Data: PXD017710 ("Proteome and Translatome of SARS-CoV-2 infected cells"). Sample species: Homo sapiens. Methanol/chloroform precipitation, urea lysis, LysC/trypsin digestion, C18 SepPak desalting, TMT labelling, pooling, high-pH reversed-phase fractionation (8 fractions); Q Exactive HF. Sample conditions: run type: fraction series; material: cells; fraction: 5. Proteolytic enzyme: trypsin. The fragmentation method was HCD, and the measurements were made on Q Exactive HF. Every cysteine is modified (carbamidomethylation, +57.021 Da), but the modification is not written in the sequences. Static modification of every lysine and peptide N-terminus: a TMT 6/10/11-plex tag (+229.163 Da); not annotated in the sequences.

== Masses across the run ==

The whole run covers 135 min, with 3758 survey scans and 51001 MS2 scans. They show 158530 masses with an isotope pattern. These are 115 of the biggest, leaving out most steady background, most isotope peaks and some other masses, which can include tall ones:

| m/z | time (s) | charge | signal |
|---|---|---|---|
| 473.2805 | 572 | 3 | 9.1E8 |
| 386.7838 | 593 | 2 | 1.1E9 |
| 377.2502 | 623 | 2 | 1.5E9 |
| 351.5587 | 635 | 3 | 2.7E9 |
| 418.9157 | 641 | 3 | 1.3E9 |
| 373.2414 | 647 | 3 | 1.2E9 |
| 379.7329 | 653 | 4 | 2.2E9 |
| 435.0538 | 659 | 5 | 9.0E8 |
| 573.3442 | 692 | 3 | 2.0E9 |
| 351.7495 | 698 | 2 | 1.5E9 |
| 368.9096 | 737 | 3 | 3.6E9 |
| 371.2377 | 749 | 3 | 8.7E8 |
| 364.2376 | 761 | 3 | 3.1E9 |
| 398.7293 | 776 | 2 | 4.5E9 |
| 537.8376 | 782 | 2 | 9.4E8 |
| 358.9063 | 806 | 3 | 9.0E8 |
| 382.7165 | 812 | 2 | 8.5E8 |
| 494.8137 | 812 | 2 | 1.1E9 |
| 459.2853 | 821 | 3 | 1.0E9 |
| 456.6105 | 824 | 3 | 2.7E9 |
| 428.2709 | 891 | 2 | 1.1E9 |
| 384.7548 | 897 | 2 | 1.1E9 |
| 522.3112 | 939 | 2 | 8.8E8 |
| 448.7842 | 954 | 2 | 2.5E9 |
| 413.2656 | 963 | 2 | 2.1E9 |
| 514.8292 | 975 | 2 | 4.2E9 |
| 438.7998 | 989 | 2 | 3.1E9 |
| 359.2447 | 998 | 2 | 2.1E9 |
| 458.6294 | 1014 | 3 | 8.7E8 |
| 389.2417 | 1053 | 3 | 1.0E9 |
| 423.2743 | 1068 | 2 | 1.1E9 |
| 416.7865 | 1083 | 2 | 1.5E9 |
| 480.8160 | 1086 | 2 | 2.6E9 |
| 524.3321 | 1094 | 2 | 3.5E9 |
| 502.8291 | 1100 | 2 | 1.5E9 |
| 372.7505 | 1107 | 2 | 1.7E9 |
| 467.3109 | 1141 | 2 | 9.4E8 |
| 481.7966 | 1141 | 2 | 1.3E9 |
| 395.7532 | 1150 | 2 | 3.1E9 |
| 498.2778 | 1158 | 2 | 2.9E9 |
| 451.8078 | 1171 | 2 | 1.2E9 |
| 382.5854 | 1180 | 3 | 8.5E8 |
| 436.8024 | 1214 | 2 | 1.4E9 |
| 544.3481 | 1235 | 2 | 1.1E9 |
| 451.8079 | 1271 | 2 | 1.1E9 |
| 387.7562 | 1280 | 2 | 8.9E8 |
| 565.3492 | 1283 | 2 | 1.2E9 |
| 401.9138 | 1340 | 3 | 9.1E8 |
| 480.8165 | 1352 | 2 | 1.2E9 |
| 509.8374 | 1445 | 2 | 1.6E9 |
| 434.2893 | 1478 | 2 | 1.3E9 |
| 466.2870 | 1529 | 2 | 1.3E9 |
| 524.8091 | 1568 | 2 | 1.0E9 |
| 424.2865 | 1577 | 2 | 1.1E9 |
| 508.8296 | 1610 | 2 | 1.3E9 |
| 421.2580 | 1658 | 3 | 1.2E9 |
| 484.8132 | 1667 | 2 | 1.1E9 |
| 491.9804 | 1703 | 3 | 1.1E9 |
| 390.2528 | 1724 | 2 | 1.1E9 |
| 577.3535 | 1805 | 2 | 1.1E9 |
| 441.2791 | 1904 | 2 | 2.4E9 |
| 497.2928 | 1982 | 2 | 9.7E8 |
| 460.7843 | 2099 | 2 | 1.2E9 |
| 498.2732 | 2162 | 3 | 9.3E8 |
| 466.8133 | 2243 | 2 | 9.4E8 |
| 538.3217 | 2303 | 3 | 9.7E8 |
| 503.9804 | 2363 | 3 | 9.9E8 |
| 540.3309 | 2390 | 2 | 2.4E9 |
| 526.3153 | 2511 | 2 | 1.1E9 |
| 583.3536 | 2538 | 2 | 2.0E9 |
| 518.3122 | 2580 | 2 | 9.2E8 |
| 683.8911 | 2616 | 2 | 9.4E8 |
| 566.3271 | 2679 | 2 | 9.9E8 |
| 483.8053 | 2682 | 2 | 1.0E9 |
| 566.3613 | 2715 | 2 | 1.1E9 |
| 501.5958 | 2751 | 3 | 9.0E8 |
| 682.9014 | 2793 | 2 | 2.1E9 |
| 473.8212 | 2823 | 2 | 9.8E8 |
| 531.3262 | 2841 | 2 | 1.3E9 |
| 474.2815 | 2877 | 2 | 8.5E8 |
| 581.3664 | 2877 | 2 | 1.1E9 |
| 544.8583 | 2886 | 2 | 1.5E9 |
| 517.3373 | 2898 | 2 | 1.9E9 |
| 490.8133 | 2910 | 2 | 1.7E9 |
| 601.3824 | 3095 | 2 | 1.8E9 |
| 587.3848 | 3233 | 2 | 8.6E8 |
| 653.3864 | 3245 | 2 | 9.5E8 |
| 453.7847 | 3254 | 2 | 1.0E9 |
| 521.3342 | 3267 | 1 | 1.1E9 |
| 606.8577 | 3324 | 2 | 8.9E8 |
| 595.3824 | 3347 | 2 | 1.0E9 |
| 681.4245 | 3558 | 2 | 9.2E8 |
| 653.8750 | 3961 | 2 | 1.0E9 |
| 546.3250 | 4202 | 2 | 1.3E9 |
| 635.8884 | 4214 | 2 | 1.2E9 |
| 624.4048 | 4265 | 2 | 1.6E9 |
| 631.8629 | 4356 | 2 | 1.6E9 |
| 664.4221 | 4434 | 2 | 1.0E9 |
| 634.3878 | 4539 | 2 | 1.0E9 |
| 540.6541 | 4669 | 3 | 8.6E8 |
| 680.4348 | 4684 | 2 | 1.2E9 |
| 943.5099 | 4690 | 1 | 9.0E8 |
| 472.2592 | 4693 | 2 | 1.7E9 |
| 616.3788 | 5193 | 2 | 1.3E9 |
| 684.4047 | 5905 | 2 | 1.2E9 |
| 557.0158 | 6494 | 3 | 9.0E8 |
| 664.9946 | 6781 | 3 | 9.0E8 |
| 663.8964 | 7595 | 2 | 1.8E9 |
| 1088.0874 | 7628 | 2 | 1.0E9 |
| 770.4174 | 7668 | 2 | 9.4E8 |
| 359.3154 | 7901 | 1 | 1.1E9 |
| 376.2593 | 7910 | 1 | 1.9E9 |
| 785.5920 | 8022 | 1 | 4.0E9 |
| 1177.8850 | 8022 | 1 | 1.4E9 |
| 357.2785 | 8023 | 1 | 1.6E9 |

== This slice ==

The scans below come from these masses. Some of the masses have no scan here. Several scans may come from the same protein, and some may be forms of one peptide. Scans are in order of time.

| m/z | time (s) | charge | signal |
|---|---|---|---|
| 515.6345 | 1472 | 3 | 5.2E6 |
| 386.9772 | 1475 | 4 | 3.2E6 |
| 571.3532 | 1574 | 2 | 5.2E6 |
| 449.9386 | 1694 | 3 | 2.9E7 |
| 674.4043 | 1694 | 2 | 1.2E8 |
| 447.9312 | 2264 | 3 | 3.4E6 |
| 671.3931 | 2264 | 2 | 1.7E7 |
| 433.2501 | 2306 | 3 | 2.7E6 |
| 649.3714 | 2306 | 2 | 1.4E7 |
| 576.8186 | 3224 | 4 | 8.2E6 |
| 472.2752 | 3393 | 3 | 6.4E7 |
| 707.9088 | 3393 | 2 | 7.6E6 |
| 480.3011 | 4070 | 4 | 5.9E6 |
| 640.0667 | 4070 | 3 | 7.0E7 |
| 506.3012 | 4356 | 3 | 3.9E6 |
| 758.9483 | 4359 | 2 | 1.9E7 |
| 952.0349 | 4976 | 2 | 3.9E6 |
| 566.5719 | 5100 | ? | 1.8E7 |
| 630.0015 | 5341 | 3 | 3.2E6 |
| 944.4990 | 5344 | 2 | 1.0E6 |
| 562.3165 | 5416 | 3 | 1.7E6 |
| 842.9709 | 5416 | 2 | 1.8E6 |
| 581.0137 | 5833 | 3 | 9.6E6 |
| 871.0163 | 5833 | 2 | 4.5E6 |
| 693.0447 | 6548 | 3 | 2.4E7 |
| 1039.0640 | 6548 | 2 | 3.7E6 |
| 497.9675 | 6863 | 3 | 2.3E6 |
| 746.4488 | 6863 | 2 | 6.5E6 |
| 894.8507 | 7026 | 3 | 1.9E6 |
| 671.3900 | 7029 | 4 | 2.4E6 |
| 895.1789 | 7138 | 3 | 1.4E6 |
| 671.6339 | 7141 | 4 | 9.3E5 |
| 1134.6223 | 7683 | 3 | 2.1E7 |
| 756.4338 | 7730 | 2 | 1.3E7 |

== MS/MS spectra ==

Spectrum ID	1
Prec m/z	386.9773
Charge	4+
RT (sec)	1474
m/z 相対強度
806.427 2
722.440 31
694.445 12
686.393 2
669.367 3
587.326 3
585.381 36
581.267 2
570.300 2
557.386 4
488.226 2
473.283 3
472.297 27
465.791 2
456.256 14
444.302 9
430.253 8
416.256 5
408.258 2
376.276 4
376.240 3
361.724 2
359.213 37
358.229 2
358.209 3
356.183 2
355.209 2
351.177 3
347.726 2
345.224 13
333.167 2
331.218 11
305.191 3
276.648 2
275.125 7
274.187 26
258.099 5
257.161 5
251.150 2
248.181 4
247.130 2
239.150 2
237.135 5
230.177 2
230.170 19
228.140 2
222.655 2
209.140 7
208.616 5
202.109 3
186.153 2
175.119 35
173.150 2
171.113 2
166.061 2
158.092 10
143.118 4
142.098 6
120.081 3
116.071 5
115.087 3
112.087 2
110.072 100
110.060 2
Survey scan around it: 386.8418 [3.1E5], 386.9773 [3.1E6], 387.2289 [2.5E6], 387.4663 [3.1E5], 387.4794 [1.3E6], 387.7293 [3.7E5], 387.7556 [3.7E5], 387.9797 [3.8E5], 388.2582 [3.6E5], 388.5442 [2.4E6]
Rank 1: EILHHVNQAVR (confidence 99%)
From: Rho guanine nucleotide exchange factor 1 (ARHGEF1, Q92888)
Fragment annotation: {"H immonium": 110.072, "R-NH3 immonium": 112.087, "int(AV-CO)": 143.118, "y1-NH3": 158.092, "int(AV)": 171.113, "y1": 175.119, "int(HV-CO)": 209.140, "whole tag": 230.170, "int(HV)": 237.135, "int(HH-CO)": 247.130, "int(LH)": 251.150, "y2-NH3": 257.161, "y2": 274.187, "int(HH)": 275.125, "a1": 331.218, "y3": 345.224, "int(HVN)": 351.177, "b7^3": 358.209, "b1": 359.213, "b4^2": 361.724, "b5^2": 430.253, "a2": 444.302, "y4-NH3": 456.256, "b2": 472.297, "y4": 473.283, "a3": 557.386, "y5-NH3": 570.300, "b3": 585.381, "y5": 587.326, "y6-NH3": 669.367, "y6": 686.393, "a4": 694.445, "b4": 722.440, "y7-NH3": 806.427}

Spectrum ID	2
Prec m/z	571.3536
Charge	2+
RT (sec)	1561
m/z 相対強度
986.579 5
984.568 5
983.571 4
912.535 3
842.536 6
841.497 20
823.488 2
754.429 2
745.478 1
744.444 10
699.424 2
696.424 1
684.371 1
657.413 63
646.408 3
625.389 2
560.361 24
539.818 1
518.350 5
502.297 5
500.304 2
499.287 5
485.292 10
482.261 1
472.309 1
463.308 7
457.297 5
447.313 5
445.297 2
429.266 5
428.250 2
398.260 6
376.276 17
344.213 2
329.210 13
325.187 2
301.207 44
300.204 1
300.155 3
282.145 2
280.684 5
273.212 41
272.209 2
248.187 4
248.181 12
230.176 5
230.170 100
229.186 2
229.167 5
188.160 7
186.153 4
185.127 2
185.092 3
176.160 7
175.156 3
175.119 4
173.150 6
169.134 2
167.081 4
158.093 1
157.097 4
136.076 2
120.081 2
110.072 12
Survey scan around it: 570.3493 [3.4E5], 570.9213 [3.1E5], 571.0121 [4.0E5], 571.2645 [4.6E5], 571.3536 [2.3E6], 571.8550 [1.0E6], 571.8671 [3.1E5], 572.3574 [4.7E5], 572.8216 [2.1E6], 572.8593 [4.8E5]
Rank 1: APSPPSK (confidence 99%)
From: Cordon-bleu protein-like 1 (COBLL1, Q53SF7)
Fragment annotation: {"int(PS-CO)": 157.097, "int(PS-H2O)": 167.081, "int(PS)": 185.092, "whole tag": 230.170, "a1": 273.212, "int(PSP)": 282.145, "b1": 301.207, "y4^2": 329.210, "y1": 376.276, "b2": 398.260, "y2-H2O": 445.297, "a3": 457.297, "y2": 463.308, "b3": 485.292, "y3": 560.361, "y4": 657.413, "y5": 744.444, "y6-H2O": 823.488, "y6": 841.497}

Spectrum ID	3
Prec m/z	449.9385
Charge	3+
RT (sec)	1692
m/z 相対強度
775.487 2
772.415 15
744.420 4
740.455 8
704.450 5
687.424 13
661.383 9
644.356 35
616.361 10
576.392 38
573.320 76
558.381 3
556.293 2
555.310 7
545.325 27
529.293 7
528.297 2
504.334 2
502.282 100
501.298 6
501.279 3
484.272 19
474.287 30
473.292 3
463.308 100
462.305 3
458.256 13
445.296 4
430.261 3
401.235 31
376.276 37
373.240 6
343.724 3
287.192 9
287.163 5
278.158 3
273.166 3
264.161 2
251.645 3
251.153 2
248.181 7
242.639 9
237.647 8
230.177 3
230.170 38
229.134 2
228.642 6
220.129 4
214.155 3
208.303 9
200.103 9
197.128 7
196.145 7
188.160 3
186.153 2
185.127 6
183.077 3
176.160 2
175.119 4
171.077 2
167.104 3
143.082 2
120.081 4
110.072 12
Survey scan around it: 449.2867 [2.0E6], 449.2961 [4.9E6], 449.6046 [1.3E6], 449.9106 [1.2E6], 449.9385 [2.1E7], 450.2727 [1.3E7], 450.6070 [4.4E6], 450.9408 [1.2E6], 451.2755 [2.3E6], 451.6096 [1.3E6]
Rank 1: GNTAAQLSK (confidence 99%)
From: Leukocyte elastase inhibitor (SERPINB1, P30740)
Fragment annotation: {"int(AA)": 143.082, "int(AQ)": 200.103, "whole tag": 230.170, "b1": 287.192, "y4-H2O^2": 343.724, "a2": 373.240, "y1": 376.276, "b2": 401.235, "y2-H2O": 445.296, "y2": 463.308, "y7^2": 474.287, "b3-H2O": 484.272, "b3": 502.282, "a4": 545.325, "b4-H2O": 555.310, "b4-NH3": 556.293, "y3-H2O": 558.381, "b4": 573.320, "y3": 576.392, "a5": 616.361, "b5": 644.356, "y4-NH3": 687.424, "y4": 704.450, "a6": 744.420, "b6": 772.415, "y5": 775.487}

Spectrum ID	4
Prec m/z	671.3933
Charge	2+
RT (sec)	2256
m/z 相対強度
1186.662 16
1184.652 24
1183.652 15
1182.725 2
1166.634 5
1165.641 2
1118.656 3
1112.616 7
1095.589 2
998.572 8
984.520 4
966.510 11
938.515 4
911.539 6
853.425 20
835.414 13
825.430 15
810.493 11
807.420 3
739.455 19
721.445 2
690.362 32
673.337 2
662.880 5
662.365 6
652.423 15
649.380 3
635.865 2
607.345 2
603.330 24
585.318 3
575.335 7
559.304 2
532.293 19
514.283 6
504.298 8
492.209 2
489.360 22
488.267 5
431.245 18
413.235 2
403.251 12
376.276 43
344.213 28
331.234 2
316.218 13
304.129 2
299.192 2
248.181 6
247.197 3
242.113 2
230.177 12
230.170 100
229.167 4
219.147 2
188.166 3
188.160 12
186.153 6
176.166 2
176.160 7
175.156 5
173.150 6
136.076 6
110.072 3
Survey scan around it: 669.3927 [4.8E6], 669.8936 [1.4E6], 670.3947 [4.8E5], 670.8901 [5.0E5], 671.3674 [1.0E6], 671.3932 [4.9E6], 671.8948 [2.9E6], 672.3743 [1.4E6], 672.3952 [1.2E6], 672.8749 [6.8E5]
Rank 1: NSTASYLK (confidence 99%)
From: Cordon-bleu protein-like 1 (COBLL1, Q53SF7)
Fragment annotation: {"Y immonium": 136.076, "whole tag": 230.170, "a1": 316.218, "b1": 344.213, "y1": 376.276, "a2": 403.251, "b2-H2O": 413.235, "b2": 431.245, "y2": 489.360, "a3": 504.298, "b3-H2O": 514.283, "b3": 532.293, "a4": 575.335, "b4-H2O": 585.318, "b4": 603.330, "y3": 652.423, "a5": 662.365, "prec-NH3^2": 662.880, "b5-NH3": 673.337, "b5": 690.362, "y4-H2O": 721.445, "y4": 739.455, "y5": 810.493, "a6": 825.430, "b6-H2O": 835.414, "b6": 853.425, "y6": 911.539, "a7": 938.515, "b7": 966.510, "y7": 998.572}

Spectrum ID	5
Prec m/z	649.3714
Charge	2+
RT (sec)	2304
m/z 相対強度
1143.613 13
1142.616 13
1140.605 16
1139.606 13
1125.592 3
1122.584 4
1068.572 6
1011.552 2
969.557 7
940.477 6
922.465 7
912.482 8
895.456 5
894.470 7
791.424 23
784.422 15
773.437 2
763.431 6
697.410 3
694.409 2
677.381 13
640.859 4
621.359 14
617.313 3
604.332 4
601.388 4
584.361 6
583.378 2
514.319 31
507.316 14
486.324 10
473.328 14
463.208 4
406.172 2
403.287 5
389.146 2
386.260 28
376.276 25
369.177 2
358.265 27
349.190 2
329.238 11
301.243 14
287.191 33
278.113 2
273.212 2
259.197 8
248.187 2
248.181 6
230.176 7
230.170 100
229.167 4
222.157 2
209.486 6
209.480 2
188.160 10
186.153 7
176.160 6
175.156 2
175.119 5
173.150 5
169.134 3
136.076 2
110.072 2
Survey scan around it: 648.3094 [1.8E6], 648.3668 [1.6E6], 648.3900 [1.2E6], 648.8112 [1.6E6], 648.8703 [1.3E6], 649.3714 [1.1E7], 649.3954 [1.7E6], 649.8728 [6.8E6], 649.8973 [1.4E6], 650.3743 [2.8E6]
Rank 1: GVQYNMK (confidence 99%)
From: Rab-like protein 6 (RABL6, Q3YEC7)
Fragment annotation: {"Y immonium": 136.076, "whole tag": 230.170, "a1": 259.197, "int(YN)": 278.113, "b1": 287.191, "a2": 358.265, "y1": 376.276, "b2": 386.260, "int(QYN)": 406.172, "a3": 486.324, "y2": 507.316, "b3": 514.319, "y3-NH3": 604.332, "y3": 621.359, "prec-NH3^2": 640.859, "b4": 677.381, "a5": 763.431, "y4": 784.422, "b5": 791.424, "a6": 894.470, "y5-NH3": 895.456, "y5": 912.482, "b6": 922.465, "y6": 1011.552}

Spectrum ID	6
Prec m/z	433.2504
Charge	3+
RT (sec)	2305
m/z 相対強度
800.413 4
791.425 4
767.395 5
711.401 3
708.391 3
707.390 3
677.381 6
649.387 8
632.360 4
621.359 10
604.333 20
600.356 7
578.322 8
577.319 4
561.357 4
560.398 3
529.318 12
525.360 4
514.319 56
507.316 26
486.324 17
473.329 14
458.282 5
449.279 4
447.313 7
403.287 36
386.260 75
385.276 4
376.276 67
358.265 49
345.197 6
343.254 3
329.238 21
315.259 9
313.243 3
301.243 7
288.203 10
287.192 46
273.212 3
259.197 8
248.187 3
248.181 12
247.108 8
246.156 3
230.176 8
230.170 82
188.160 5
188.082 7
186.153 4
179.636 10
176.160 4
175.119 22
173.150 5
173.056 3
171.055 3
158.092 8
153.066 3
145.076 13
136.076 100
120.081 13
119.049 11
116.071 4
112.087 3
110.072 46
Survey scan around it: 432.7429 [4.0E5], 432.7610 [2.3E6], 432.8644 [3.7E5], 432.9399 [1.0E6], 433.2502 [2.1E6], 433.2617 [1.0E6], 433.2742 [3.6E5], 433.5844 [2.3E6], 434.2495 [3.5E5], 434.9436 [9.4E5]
The same neutral mass as scan 5, in a different charge state and at about the same time. Shared peaks include scan 5's b1, b2, b3, b4, b5, y1, y2 and y3.
Rank 1: GVQYNMK (confidence 99%)
From: Rab-like protein 6 (RABL6, Q3YEC7)
Fragment annotation: {"Y immonium": 136.076, "whole tag": 230.170, "a1": 259.197, "b1": 287.192, "a2": 358.265, "y1": 376.276, "b2": 386.260, "a3": 486.324, "y2": 507.316, "b3": 514.319, "y3-NH3": 604.333, "y3": 621.359, "a4": 649.387, "b4": 677.381, "y4-NH3": 767.395, "b5": 791.425}

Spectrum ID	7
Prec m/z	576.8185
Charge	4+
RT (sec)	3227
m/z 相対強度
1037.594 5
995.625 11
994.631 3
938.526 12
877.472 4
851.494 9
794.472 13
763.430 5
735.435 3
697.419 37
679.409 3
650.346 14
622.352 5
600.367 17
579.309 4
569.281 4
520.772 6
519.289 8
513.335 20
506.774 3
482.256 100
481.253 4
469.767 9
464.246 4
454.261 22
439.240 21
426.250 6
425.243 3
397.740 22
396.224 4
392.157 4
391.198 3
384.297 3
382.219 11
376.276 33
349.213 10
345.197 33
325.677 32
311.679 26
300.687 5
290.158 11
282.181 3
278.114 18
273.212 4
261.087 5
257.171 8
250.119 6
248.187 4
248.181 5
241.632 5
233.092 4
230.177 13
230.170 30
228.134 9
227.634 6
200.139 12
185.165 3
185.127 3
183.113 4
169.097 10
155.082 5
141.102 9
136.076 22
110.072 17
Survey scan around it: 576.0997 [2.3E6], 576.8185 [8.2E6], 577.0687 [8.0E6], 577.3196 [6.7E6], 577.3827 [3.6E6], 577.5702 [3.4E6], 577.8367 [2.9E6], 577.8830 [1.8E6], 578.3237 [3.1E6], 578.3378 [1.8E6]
Rank 1: DHPALNYNIVSGPPSHK (confidence 99%)
From: Serine palmitoyltransferase 1 (SPTLC1, O15269)
Fragment annotation: {"H immonium": 110.072, "Y immonium": 136.076, "int(PA-CO)": 141.102, "int(GP)": 155.082, "int(PA)": 169.097, "int(AL)": 185.127, "int(LN-CO)": 200.139, "int(LN)": 228.134, "whole tag": 230.170, "b2^2": 241.632, "int(NY-CO)": 250.119, "y2^2": 257.171, "int(NY)": 278.114, "int(PAL)": 282.181, "b3^2": 290.158, "y3^2": 300.687, "b4^2": 325.677, "b1": 345.197, "y4^2": 349.213, "y1": 376.276, "b5^2": 382.219, "int(LNY)": 391.198, "int(NYN)": 392.157, "int(PALN)": 396.224, "y5^2": 397.740, "y6^2": 426.250, "b6^2": 439.240, "a2": 454.261, "b2-H2O": 464.246, "y7^2": 469.767, "b2": 482.256, "y2": 513.335, "b7^2": 520.772, "b8-NH3^2": 569.281, "b3": 579.309, "y3": 600.367, "a4": 622.352, "b4": 650.346, "y4-H2O": 679.409, "y4": 697.419, "a5": 735.435, "b5": 763.430, "y5": 794.472, "y6": 851.494, "b6": 877.472, "y7": 938.526, "y8": 1037.594}

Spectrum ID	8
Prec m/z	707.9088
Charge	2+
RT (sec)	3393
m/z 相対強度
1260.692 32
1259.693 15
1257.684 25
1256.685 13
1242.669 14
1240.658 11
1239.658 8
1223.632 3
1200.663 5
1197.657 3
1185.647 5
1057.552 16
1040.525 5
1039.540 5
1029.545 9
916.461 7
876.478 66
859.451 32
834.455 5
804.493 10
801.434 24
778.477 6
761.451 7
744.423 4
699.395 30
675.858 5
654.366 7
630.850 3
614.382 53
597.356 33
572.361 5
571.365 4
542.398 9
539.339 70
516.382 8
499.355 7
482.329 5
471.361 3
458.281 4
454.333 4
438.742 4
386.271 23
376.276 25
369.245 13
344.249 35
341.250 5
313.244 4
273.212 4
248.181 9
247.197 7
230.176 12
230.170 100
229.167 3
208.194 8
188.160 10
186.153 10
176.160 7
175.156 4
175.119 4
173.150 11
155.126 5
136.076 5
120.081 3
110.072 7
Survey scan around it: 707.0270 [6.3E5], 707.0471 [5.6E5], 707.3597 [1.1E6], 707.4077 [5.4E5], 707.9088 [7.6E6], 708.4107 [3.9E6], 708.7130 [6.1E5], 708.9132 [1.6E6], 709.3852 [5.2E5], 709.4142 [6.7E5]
Rank 1: RLDFDYK (confidence 99%)
From: Endophilin-A2 (SH3GL1, Q99961) (or a close relative)
Fragment annotation: {"F immonium": 120.081, "Y immonium": 136.076, "whole tag": 230.170, "y1": 376.276, "b1": 386.271, "b5^2": 438.742, "a2": 471.361, "b2-NH3": 482.329, "b2": 499.355, "y2": 539.339, "b3-NH3": 597.356, "b3": 614.382, "y3": 654.366, "prec-NH3^2": 699.395, "b4-NH3": 744.423, "b4": 761.451, "y4": 801.434, "b5-NH3": 859.451, "b5": 876.478, "y5": 916.461, "y6": 1029.545, "b6": 1039.540}

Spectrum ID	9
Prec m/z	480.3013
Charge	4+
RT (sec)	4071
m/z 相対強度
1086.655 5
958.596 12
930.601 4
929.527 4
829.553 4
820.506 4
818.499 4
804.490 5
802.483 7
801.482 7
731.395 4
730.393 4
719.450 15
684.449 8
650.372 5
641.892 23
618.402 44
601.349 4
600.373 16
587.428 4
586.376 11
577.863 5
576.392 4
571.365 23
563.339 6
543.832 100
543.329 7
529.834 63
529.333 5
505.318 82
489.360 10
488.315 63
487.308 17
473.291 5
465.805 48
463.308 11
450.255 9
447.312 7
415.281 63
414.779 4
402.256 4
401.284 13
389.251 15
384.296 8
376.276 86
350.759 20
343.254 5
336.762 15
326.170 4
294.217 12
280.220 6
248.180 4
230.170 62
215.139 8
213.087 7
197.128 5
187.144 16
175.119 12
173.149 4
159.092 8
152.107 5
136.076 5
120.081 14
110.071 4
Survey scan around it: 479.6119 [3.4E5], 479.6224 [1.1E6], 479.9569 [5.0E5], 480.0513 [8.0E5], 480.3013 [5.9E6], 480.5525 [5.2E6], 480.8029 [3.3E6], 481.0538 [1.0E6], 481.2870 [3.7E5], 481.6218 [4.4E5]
Rank 1: KIEEQLTLEK (confidence 99%)
From: Leukocyte elastase inhibitor (SERPINB1, P30740)
Fragment annotation: {"int(LT-CO)": 187.144, "int(LT-H2O)": 197.128, "int(LT)": 215.139, "whole tag": 230.170, "b1^2": 294.217, "b2^2": 350.759, "y1": 376.276, "b3^2": 415.281, "y2-H2O": 487.308, "y2": 505.318, "b5^2": 543.832, "b1": 587.428, "b6^2": 600.373, "y3": 618.402, "b7-H2O^2": 641.892, "y4": 719.450, "b3": 829.553, "a4": 930.601, "b4": 958.596, "b5": 1086.655}

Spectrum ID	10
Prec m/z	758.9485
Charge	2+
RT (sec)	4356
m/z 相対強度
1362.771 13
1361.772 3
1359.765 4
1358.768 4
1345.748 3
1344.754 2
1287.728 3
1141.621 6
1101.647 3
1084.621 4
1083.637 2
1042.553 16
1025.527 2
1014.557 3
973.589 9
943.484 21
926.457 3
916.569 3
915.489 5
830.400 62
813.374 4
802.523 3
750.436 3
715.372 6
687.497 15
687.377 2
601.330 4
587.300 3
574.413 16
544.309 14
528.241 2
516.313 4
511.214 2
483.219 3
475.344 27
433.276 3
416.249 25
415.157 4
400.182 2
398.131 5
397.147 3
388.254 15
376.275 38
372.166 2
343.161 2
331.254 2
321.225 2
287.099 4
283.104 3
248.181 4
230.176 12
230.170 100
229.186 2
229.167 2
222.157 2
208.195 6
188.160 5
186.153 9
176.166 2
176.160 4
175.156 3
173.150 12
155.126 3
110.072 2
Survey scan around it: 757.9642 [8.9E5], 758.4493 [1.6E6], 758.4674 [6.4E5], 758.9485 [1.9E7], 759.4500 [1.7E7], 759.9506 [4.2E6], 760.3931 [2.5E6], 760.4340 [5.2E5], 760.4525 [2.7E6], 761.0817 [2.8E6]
Rank 1: WQGNDIVVK (confidence 99%)
From: Scaffold protein ILK (ILK, Q13418)
Fragment annotation: {"whole tag": 230.170, "int(GND)": 287.099, "int(NDI)": 343.161, "y1": 376.275, "a1": 388.254, "int(GNDI)": 400.182, "int(QGND)": 415.157, "b1": 416.249, "y2": 475.344, "a2": 516.313, "b2": 544.309, "y3": 574.413, "b3": 601.330, "a4": 687.377, "y4": 687.497, "b4": 715.372, "prec-NH3^2": 750.436, "y5": 802.523, "b5-NH3": 813.374, "b5": 830.400, "a6": 915.489, "y6": 916.569, "b6-NH3": 926.457, "b6": 943.484, "y7": 973.589, "a7": 1014.557, "b7-NH3": 1025.527, "b7": 1042.553, "y8-H2O": 1083.637, "y8-NH3": 1084.621, "y8": 1101.647, "b8": 1141.621}

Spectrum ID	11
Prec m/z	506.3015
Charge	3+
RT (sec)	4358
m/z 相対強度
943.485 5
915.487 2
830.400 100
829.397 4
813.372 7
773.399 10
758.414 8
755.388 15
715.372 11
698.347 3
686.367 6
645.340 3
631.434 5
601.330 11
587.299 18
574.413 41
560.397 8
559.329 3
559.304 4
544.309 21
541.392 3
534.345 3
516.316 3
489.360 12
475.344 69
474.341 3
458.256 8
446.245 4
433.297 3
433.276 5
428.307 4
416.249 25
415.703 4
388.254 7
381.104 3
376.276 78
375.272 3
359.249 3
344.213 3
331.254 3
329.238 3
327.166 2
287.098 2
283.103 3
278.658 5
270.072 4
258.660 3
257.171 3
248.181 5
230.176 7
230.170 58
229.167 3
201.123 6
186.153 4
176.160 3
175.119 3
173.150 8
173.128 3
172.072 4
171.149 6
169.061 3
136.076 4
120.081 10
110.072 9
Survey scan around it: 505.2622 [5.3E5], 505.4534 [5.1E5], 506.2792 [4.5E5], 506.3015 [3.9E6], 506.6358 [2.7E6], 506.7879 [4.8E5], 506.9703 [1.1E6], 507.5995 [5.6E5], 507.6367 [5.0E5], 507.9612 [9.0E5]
The same neutral mass as scan 10, in a different charge state and at about the same time. The peaks in common include scan 10's b2, b3, b4, b5, b6, y1, y2 and y3.
Rank 1: WQGNDIVVK (confidence 99%)
From: Scaffold protein ILK (ILK, Q13418)
Fragment annotation: {"int(GN)": 172.072, "whole tag": 230.170, "int(GND)": 287.098, "y1-NH3": 359.249, "y1": 376.276, "a1": 388.254, "b1": 416.249, "y2": 475.344, "a2": 516.316, "b2": 544.309, "y3": 574.413, "b3": 601.330, "b4-NH3": 698.347, "b4": 715.372, "b5-NH3": 813.372, "b5": 830.400, "a6": 915.487, "b6": 943.485}

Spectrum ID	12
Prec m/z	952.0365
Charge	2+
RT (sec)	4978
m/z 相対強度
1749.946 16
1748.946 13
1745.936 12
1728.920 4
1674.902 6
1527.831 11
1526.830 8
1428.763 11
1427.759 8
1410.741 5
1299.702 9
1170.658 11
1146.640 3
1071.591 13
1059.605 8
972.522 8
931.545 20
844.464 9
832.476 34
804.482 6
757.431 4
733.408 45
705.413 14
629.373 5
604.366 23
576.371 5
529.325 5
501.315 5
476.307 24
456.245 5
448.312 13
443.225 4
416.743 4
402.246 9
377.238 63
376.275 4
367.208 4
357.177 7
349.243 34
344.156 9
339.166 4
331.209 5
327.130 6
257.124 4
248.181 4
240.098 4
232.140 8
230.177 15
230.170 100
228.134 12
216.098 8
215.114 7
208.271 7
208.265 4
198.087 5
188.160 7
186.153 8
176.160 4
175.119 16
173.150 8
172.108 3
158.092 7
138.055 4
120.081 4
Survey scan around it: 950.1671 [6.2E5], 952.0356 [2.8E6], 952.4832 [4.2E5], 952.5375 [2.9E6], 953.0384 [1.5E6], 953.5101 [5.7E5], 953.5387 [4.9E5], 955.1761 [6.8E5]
Rank 1: FVQEVVQSQQVAVGR (confidence 99%)
From: Rho guanine nucleotide exchange factor 1 (ARHGEF1, Q92888)
Fragment annotation: {"F immonium": 120.081, "y1-NH3": 158.092, "y1": 175.119, "int(QS-H2O)": 198.087, "y2-NH3": 215.114, "int(QS)": 216.098, "int(VQ)": 228.134, "whole tag": 230.170, "y2": 232.140, "int(QQ)": 257.124, "y3": 331.209, "int(VQE-H2O)": 339.166, "int(QSQ)": 344.156, "a1": 349.243, "int(VQE)": 357.177, "b1": 377.238, "y4": 402.246, "int(VQSQ)": 443.225, "a2": 448.312, "int(VQEV)": 456.245, "b2": 476.307, "y5": 501.315, "a3": 576.371, "b3": 604.366, "y6": 629.373, "a4": 705.413, "b4": 733.408, "y7": 757.431, "a5": 804.482, "b5": 832.476, "y8": 844.464, "b6": 931.545, "y9": 972.522, "b7": 1059.605, "y10": 1071.591, "b8": 1146.640, "y11": 1170.658, "y12": 1299.702, "y13-NH3": 1410.741, "y13": 1427.759, "y13+i": 1428.763, "y14": 1526.830, "y14+i": 1527.831}

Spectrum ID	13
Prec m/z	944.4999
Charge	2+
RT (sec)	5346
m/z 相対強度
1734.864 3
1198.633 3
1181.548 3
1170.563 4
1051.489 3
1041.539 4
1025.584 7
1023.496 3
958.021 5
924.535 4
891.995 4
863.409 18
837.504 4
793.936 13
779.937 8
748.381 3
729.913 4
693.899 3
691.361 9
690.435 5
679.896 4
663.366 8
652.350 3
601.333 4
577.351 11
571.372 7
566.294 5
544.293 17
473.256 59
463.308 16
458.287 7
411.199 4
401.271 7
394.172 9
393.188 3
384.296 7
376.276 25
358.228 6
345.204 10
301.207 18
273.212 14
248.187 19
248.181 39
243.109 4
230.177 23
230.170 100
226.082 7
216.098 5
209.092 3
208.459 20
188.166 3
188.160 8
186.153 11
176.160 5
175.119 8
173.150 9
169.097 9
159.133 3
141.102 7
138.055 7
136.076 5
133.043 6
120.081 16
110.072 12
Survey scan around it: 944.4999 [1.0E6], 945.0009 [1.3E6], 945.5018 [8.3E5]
Rank 1: AGDAFGDTSFLNSK (confidence 99%)
From: Cdc42 effector protein 4 (CDC42EP4, Q9H3Q1)
Fragment annotation: {"F immonium": 120.081, "whole tag": 230.170, "a1": 273.212, "b1": 301.207, "b2": 358.228, "y1": 376.276, "y2": 463.308, "b3": 473.256, "b4": 544.293, "y3": 577.351, "a5": 663.366, "y4": 690.435, "b5": 691.361, "b6": 748.381, "y5": 837.504, "b7": 863.409, "y6": 924.535, "a9": 1023.496, "y7": 1025.584, "b9": 1051.489}

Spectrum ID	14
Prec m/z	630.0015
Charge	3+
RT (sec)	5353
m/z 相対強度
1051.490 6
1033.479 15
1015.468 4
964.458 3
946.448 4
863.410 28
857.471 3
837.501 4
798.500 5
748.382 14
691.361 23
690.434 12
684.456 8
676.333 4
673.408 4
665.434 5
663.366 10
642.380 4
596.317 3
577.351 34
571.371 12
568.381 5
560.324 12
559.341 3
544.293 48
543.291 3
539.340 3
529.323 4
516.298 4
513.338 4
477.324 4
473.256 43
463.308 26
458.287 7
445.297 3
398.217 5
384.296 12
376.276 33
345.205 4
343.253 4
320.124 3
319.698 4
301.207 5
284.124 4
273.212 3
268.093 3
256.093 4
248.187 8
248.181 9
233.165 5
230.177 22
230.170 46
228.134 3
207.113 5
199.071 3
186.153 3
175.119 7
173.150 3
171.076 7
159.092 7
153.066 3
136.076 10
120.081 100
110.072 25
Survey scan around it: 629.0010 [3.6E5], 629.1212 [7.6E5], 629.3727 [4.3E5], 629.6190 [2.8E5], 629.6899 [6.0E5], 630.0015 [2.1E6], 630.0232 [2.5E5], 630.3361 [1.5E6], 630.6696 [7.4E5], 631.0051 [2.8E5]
Same neutral mass as scan 13, at another charge and at about the same time. The peaks in common include scan 13's b6, b7, b9, y1, y2, y3, y4 and y5.
Rank 1: AGDAFGDTSFLNSK (confidence 99%)
From: Cdc42 effector protein 4 (CDC42EP4, Q9H3Q1)
Fragment annotation: {"F immonium": 120.081, "int(LN)": 228.134, "whole tag": 230.170, "a1": 273.212, "b1": 301.207, "int(FGD)": 320.124, "y1": 376.276, "y2-H2O": 445.297, "y2": 463.308, "b3": 473.256, "a4": 516.298, "b4": 544.293, "y3-H2O": 559.341, "y3-NH3": 560.324, "y3": 577.351, "a5": 663.366, "y4-NH3": 673.408, "y4": 690.434, "b5": 691.361, "b6": 748.382, "y5": 837.501, "b7": 863.410, "b8-H2O": 946.448, "b8": 964.458, "b9-H2O": 1033.479, "b9": 1051.490}

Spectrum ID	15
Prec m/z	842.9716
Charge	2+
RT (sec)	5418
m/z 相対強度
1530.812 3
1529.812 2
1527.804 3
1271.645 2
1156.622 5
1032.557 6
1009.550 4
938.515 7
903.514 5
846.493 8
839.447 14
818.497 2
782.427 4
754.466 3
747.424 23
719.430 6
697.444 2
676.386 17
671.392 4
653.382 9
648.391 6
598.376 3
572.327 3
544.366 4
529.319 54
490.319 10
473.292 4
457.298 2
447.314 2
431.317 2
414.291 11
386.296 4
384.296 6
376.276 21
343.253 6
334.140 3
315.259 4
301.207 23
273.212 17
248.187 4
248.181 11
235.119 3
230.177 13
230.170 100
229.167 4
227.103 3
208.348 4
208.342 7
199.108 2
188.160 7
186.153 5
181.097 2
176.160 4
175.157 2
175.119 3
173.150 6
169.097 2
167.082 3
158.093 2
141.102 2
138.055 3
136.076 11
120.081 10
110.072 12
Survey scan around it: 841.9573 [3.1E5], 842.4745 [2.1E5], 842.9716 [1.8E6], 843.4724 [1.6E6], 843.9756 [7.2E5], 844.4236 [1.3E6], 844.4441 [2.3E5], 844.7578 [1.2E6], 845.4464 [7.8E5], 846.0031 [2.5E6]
Rank 1: ALDFAVGEYNK (confidence 99%)
From: Cystatin-C (CST3, P01034)
Fragment annotation: {"F immonium": 120.081, "Y immonium": 136.076, "whole tag": 230.170, "a1": 273.212, "b1": 301.207, "int(DFA)": 334.140, "y1": 376.276, "a2": 386.296, "b2": 414.291, "y2-NH3": 473.292, "y2": 490.319, "b3": 529.319, "a4": 648.391, "y3": 653.382, "b4": 676.386, "a5": 719.430, "b5": 747.424, "y4": 782.427, "a6": 818.497, "y5": 839.447, "b6": 846.493, "b7": 903.514, "y6": 938.515, "y7": 1009.550, "b8": 1032.557, "y8": 1156.622, "y9": 1271.645}

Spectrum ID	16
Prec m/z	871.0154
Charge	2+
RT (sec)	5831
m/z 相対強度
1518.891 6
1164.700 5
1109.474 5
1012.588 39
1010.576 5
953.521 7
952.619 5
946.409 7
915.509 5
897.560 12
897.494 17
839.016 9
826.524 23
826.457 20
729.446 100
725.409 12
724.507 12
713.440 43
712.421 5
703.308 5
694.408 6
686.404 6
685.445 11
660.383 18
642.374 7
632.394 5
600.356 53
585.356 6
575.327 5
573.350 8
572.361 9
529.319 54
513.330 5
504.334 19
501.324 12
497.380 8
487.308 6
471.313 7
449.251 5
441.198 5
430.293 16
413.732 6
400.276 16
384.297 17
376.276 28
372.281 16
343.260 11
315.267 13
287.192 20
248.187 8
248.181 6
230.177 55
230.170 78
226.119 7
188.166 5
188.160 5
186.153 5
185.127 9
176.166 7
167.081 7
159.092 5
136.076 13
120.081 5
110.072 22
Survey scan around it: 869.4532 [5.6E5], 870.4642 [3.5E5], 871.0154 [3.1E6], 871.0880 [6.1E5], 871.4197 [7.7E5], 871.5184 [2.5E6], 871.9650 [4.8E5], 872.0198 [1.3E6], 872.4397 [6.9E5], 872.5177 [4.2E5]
Rank 1: GLEALLADPQQK (confidence 99%)
From: Nucleolar protein 11 (NOL11, Q9H8H0)
Fragment annotation: {"int(AL)": 185.127, "int(PQ)": 226.119, "whole tag": 230.170, "b1": 287.192, "a2": 372.281, "y1": 376.276, "b2": 400.276, "y6-H2O^2": 449.251, "y2-NH3": 487.308, "a3": 501.324, "y2": 504.334, "b3": 529.319, "a4": 572.361, "b4": 600.356, "y3": 632.394, "a5": 685.445, "y4-NH3": 712.421, "b5": 713.440, "y4": 729.446, "y5-H2O": 826.457, "b6": 826.524, "y6-H2O": 897.494, "b7": 897.560, "y6": 915.509, "y7-H2O": 1010.576, "b8": 1012.588}

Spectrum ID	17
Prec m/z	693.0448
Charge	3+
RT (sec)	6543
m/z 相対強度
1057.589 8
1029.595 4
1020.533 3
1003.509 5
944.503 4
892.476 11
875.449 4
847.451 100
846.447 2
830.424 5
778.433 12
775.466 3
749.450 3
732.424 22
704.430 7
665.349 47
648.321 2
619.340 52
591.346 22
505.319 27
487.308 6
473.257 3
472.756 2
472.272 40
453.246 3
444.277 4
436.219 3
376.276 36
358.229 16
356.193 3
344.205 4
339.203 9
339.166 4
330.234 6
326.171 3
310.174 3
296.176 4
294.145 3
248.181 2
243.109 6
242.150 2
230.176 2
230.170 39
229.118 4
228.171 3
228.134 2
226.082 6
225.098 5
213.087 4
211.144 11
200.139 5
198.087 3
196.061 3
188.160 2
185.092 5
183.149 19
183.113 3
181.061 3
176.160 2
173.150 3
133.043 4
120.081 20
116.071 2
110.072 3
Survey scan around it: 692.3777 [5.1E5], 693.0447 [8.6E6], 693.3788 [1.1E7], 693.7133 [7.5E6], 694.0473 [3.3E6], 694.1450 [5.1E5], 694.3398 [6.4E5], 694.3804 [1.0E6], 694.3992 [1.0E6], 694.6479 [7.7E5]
Rank 1: QNFIDPLQNLCEK (confidence 99%)
From: Endophilin-A2 (SH3GL1, Q99961)
Fragment annotation: {"F immonium": 120.081, "C(cam) immonium": 133.043, "int(PL-CO)": 183.149, "int(DP-CO)": 185.092, "int(NL-CO)": 200.139, "int(PL)": 211.144, "int(DP)": 213.087, "int(NL)": 228.134, "int(ID)": 229.118, "whole tag": 230.170, "int(LQ)": 242.150, "int(QN)": 243.109, "int(IDP)": 326.171, "a1": 330.234, "int(PLQ)": 339.203, "int(LQN)": 356.193, "b1": 358.229, "y1": 376.276, "a2": 444.277, "int(PLQN)": 453.246, "b2": 472.272, "y2-H2O": 487.308, "y2": 505.319, "a3": 591.346, "b3": 619.340, "y3-NH3": 648.321, "y3": 665.349, "a4": 704.430, "b4": 732.424, "y4": 778.433, "b5-NH3": 830.424, "b5": 847.451, "y5-NH3": 875.449, "y5": 892.476, "b6": 944.503, "y6-NH3": 1003.509, "y6": 1020.533, "a7": 1029.595, "b7": 1057.589}

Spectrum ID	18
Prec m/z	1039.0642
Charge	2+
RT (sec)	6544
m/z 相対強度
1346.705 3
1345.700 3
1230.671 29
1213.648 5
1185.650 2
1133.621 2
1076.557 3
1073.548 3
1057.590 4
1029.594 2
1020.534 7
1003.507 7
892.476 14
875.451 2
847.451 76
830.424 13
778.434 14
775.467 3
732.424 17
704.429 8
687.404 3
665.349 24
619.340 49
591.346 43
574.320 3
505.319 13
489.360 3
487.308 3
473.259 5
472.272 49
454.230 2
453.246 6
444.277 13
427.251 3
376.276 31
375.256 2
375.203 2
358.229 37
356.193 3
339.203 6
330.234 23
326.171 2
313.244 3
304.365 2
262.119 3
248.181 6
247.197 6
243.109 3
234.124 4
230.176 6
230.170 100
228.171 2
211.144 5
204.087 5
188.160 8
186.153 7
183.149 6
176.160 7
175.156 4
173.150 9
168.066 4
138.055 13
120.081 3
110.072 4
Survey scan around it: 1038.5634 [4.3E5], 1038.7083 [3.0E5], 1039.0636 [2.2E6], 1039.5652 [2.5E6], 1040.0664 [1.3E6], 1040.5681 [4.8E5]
The same neutral mass as scan 17, in a different charge state and at about the same time. Recurring here: scan 17's b5, b7, y1, y2, y3, y4, y5 and y6.
Rank 1: QNFIDPLQNLCEK (confidence 99%)
From: Endophilin-A2 (SH3GL1, Q99961)
Fragment annotation: {"F immonium": 120.081, "int(PL-CO)": 183.149, "int(PL)": 211.144, "whole tag": 230.170, "int(NF-CO)": 234.124, "int(QN)": 243.109, "int(NF)": 262.119, "int(IDP)": 326.171, "a1": 330.234, "int(PLQ)": 339.203, "int(LQN)": 356.193, "b1": 358.229, "int(NFI)": 375.203, "y1": 376.276, "a2": 444.277, "int(PLQN)": 453.246, "int(DPLQ)": 454.230, "b2": 472.272, "y2-H2O": 487.308, "y2": 505.319, "a3": 591.346, "b3": 619.340, "y3": 665.349, "a4": 704.429, "b4": 732.424, "y4": 778.434, "b5-NH3": 830.424, "b5": 847.451, "y5-NH3": 875.451, "y5": 892.476, "y6-NH3": 1003.507, "y6": 1020.534, "a7": 1029.594, "b7": 1057.590, "y7": 1133.621, "b8": 1185.650, "y8-NH3": 1213.648, "y8": 1230.671, "y9": 1345.700, "y9+i": 1346.705}

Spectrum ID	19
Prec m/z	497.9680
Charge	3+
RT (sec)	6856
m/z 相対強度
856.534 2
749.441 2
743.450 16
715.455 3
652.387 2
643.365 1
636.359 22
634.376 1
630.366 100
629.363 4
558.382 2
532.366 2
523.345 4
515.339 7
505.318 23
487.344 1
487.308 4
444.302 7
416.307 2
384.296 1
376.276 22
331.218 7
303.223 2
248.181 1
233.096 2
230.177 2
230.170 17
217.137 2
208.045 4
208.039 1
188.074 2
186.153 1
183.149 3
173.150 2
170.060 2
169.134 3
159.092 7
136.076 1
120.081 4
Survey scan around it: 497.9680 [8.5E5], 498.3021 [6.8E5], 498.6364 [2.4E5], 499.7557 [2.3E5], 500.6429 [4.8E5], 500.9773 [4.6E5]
Rank 1: TLADIIMEK (confidence 99%)
From: Bystin (BYSL, Q13895)
Fragment annotation: {"whole tag": 230.170, "a1": 303.223, "b1": 331.218, "y1": 376.276, "a2": 416.307, "b2": 444.302, "y2-H2O": 487.308, "a3": 487.344, "y2": 505.318, "b3": 515.339, "b4": 630.366, "y3": 636.359, "a5": 715.455, "b5": 743.450, "y4": 749.441, "b6": 856.534}

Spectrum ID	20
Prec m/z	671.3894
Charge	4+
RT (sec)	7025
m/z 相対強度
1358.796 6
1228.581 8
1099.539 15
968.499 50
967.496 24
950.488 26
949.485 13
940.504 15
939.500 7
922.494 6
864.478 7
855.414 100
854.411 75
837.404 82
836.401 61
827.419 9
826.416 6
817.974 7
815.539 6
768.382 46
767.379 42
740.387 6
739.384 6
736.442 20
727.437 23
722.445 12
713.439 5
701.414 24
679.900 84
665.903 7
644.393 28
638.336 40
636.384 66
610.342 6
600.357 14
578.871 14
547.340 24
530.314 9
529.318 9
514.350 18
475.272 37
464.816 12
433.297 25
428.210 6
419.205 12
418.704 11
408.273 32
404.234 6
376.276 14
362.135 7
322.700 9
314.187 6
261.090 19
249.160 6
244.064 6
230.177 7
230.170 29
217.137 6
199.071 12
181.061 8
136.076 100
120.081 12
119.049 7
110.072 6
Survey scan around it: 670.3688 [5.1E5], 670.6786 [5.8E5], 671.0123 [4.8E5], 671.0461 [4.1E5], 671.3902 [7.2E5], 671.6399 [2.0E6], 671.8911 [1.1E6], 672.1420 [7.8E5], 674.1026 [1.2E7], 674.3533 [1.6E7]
Rank 1: KLDIVEDSIYIAYGPNGK (confidence 99%)
From: RNA-binding protein 12 (RBM12, Q9NTZ6)
Fragment annotation: {"Y immonium": 136.076, "whole tag": 230.170, "y4-NH3^2": 314.187, "y4^2": 322.700, "y1": 376.276, "b3^2": 408.273, "y2": 433.297, "b4^2": 464.816, "b5^2": 514.350, "y3-NH3": 530.314, "y3": 547.340, "b6^2": 578.871, "b7^2": 636.384, "y4": 644.393, "b8^2": 679.900, "y5": 701.414, "b9-H2O^2": 727.437, "b9^2": 736.442, "b3": 815.539, "b10^2": 817.974, "y6": 864.478, "b8": 1358.796}

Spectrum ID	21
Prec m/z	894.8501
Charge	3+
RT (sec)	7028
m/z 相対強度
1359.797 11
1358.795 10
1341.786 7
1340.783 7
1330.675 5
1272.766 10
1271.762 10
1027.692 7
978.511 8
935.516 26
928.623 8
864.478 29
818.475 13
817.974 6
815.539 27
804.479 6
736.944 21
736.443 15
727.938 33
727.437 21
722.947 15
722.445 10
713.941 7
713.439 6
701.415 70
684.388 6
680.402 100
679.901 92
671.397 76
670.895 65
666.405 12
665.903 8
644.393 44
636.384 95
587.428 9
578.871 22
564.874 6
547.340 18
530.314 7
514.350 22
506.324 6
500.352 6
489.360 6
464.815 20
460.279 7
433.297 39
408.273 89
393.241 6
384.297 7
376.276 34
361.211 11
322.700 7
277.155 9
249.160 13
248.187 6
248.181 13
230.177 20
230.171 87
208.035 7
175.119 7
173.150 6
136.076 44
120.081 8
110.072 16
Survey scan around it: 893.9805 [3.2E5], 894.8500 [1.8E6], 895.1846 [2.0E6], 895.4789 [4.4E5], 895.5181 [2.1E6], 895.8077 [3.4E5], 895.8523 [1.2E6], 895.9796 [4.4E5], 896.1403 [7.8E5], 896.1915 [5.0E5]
The same neutral mass as scan 20, at another charge and at about the same time. Recurring here: that scan's b10^2, y1, y2, y3, y4, y4^2, y5 and y6.
Rank 1: KLDIVEDSIYIAYGPNGK (confidence 99%)
From: RNA-binding protein 12 (RBM12, Q9NTZ6)
Fragment annotation: {"Y immonium": 136.076, "whole tag": 230.171, "int(IY-CO)": 249.160, "int(IY)": 277.155, "y4^2": 322.700, "y1": 376.276, "b3^2": 408.273, "y2": 433.297, "b4^2": 464.815, "b5^2": 514.350, "y3-NH3": 530.314, "y3": 547.340, "b6^2": 578.871, "b1": 587.428, "b7^2": 636.384, "y4": 644.393, "b8-H2O^2": 670.895, "b8-H2O^2+i": 671.397, "b8^2": 679.901, "b8^2+i": 680.402, "y5-NH3": 684.388, "y5": 701.415, "b9-H2O^2": 727.437, "b9-H2O^2+i": 727.938, "b9^2": 736.443, "b9^2+i": 736.944, "b3": 815.539, "b10^2": 817.974, "y6": 864.478, "b4": 928.623, "y7": 935.516, "b5": 1027.692, "b7": 1271.762, "b7+i": 1272.766, "b8-H2O": 1340.783, "b8-H2O+i": 1341.786, "b8": 1358.795, "b8+i": 1359.797}

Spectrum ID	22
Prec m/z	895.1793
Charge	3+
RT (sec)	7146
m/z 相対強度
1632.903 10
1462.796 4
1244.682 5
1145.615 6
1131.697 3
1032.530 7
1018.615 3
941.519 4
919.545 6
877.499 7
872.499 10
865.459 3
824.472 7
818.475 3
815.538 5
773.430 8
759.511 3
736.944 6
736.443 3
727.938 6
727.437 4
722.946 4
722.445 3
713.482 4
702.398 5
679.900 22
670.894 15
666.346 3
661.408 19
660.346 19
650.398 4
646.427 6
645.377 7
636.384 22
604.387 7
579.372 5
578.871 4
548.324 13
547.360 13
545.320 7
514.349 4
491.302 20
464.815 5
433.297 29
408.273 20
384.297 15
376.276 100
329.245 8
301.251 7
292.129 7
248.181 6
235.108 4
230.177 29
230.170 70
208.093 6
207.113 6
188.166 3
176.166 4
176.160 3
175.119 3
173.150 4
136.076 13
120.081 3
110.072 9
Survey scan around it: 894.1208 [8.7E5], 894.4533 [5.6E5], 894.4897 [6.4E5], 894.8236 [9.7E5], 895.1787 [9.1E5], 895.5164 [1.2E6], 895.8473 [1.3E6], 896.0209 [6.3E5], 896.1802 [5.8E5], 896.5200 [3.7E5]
Against scan 20, the neutral mass is about 0.99 Da heavier. The peaks in common include scan 20's b4^2, b5^2, b6^2, b7^2, b8^2, b9^2, y1 and y2. Shifted by that mass: that scan's y3 to 548.324, y4 to 645.377, y5 to 702.398, y6 to 865.459.
Rank 1: KLDIVEDSIYIAYGPN(+0.98)GK (confidence 99%)
From: RNA-binding protein 12 (RBM12, Q9NTZ6)
Fragment annotation: {"Y immonium": 136.076, "int(AY-CO)": 207.113, "whole tag": 230.170, "int(AY)": 235.108, "int(AYG)": 292.129, "y1": 376.276, "b3^2": 408.273, "y2": 433.297, "b4^2": 464.815, "b5^2": 514.349, "y3": 548.324, "b6^2": 578.871, "b6^2+i": 579.372, "b7^2": 636.384, "y4": 645.377, "b8-H2O^2": 670.894, "b8^2": 679.900, "y5": 702.398, "b9-H2O^2": 727.437, "b9-H2O^2+i": 727.938, "b9^2": 736.443, "b3": 815.538, "y6": 865.459, "b17-H2O^2": 1145.615}

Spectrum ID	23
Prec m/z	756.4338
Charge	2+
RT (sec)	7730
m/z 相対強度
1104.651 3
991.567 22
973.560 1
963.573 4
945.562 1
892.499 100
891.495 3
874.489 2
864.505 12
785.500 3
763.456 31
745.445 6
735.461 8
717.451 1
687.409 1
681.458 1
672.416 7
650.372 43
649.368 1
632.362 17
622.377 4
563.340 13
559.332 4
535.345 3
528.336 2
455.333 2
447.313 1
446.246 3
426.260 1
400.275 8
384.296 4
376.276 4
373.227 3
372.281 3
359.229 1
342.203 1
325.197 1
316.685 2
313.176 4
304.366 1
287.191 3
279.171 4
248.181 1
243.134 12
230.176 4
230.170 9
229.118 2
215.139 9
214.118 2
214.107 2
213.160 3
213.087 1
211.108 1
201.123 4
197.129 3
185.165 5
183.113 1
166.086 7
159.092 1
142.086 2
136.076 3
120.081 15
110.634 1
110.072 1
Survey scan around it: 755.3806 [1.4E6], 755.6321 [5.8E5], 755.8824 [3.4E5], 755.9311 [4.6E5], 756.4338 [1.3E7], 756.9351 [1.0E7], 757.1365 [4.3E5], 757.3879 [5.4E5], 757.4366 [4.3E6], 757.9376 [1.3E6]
Rank 1: GLYSIEVLELF (confidence 99%)
From: Nucleolar protein 11 (NOL11, Q9H8H0)
Fragment annotation: {"F immonium": 120.081, "Y immonium": 136.076, "y1": 166.086, "int(SI-H2O)": 183.113, "int(VL-CO)": 185.165, "int(SI)": 201.123, "int(EV-H2O)": 211.108, "int(VL)": 213.160, "int(IE-CO)": 215.139, "int(EV)": 229.118, "whole tag": 230.170, "int(IE)": 243.134, "y2": 279.171, "b1": 287.191, "int(IEV)": 342.203, "a2": 372.281, "b2": 400.275, "a3": 535.345, "b3": 563.340, "a4": 622.377, "b4-H2O": 632.362, "b4": 650.372, "a5": 735.461, "b5-H2O": 745.445, "b5": 763.456, "a6": 864.505, "b6-H2O": 874.489, "b6": 892.499, "a7": 963.573, "b7-H2O": 973.560, "b7": 991.567, "b8": 1104.651}

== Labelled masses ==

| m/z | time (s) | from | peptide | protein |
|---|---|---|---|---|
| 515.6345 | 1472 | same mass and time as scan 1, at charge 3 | EILHHVNQAVR | ARHGEF1 |
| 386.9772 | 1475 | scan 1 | EILHHVNQAVR | ARHGEF1 |
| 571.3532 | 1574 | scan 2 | APSPPSK | COBLL1 |
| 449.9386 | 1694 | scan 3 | GNTAAQLSK | SERPINB1 |
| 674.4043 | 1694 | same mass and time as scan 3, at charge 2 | GNTAAQLSK | SERPINB1 |
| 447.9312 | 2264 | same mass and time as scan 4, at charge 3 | NSTASYLK | COBLL1 |
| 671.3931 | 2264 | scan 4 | NSTASYLK | COBLL1 |
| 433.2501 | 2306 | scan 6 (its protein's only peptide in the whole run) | GVQYNMK | RABL6 (rests on one peptide) |
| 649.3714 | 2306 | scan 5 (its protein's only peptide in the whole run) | GVQYNMK | RABL6 (rests on one peptide) |
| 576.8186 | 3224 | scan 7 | DHPALNYNIVSGPPSHK | SPTLC1 |
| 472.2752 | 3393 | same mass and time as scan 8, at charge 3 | RLDFDYK | SH3GL1 (or a close relative) |
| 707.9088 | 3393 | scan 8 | RLDFDYK | SH3GL1 (or a close relative) |
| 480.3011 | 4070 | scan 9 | KIEEQLTLEK | SERPINB1 |
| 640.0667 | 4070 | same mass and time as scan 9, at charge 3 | KIEEQLTLEK | SERPINB1 |
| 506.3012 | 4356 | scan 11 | WQGNDIVVK | ILK |
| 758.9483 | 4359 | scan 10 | WQGNDIVVK | ILK |
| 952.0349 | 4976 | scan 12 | FVQEVVQSQQVAVGR | ARHGEF1 |
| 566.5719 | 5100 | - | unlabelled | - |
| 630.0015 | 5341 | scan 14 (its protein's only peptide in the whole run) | AGDAFGDTSFLNSK | CDC42EP4 (rests on one peptide) |
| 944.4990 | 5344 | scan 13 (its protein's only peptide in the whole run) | AGDAFGDTSFLNSK | CDC42EP4 (rests on one peptide) |
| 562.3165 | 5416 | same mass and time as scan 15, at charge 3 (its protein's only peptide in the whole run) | ALDFAVGEYNK | CST3 (rests on one peptide) |
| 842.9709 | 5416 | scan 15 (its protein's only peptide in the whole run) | ALDFAVGEYNK | CST3 (rests on one peptide) |
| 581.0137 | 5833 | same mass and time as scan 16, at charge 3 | GLEALLADPQQK | NOL11 |
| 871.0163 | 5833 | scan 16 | GLEALLADPQQK | NOL11 |
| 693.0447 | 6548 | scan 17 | QNFIDPLQNLCEK | SH3GL1 |
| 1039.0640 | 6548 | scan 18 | QNFIDPLQNLCEK | SH3GL1 |
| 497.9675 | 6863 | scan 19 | TLADIIMEK | BYSL |
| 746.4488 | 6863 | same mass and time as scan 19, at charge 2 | TLADIIMEK | BYSL |
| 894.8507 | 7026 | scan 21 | KLDIVEDSIYIAYGPNGK | RBM12 |
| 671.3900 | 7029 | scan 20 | KLDIVEDSIYIAYGPNGK | RBM12 |
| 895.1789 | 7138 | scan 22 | KLDIVEDSIYIAYGPN(+0.98)GK | RBM12 |
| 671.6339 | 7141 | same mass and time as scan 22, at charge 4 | KLDIVEDSIYIAYGPN(+0.98)GK | RBM12 |
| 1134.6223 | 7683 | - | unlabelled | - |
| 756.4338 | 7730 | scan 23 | GLYSIEVLELF | NOL11 |

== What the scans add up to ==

- Scans 1 and 12: 2 peptides of Rho guanine nucleotide exchange factor 1 (ARHGEF1, Q92888). These scans cover residues 138-152 and 597-607 of its 912 residues.
- Scans 2 and 4: 2 peptides of Cordon-bleu protein-like 1 (COBLL1, Q53SF7). These scans cover residues 364-370 and 695-702 of its 1128 residues.
- Scans 3 and 9: 2 peptides of Leukocyte elastase inhibitor (SERPINB1, P30740). These scans cover residues 48-56 and 245-254 of its 379 residues.
- Scans 8, 17 and 18: 2 peptides of Endophilin-A2 (SH3GL1, Q99961). These scans cover residues 137-149 and 165-171 of its 368 residues. 1 of the peptides could also come from a close relative.
- Scans 16 and 23: 2 peptides of Nucleolar protein 11 (NOL11, Q9H8H0). These scans cover residues 131-142 and 709-719 of its 719 residues.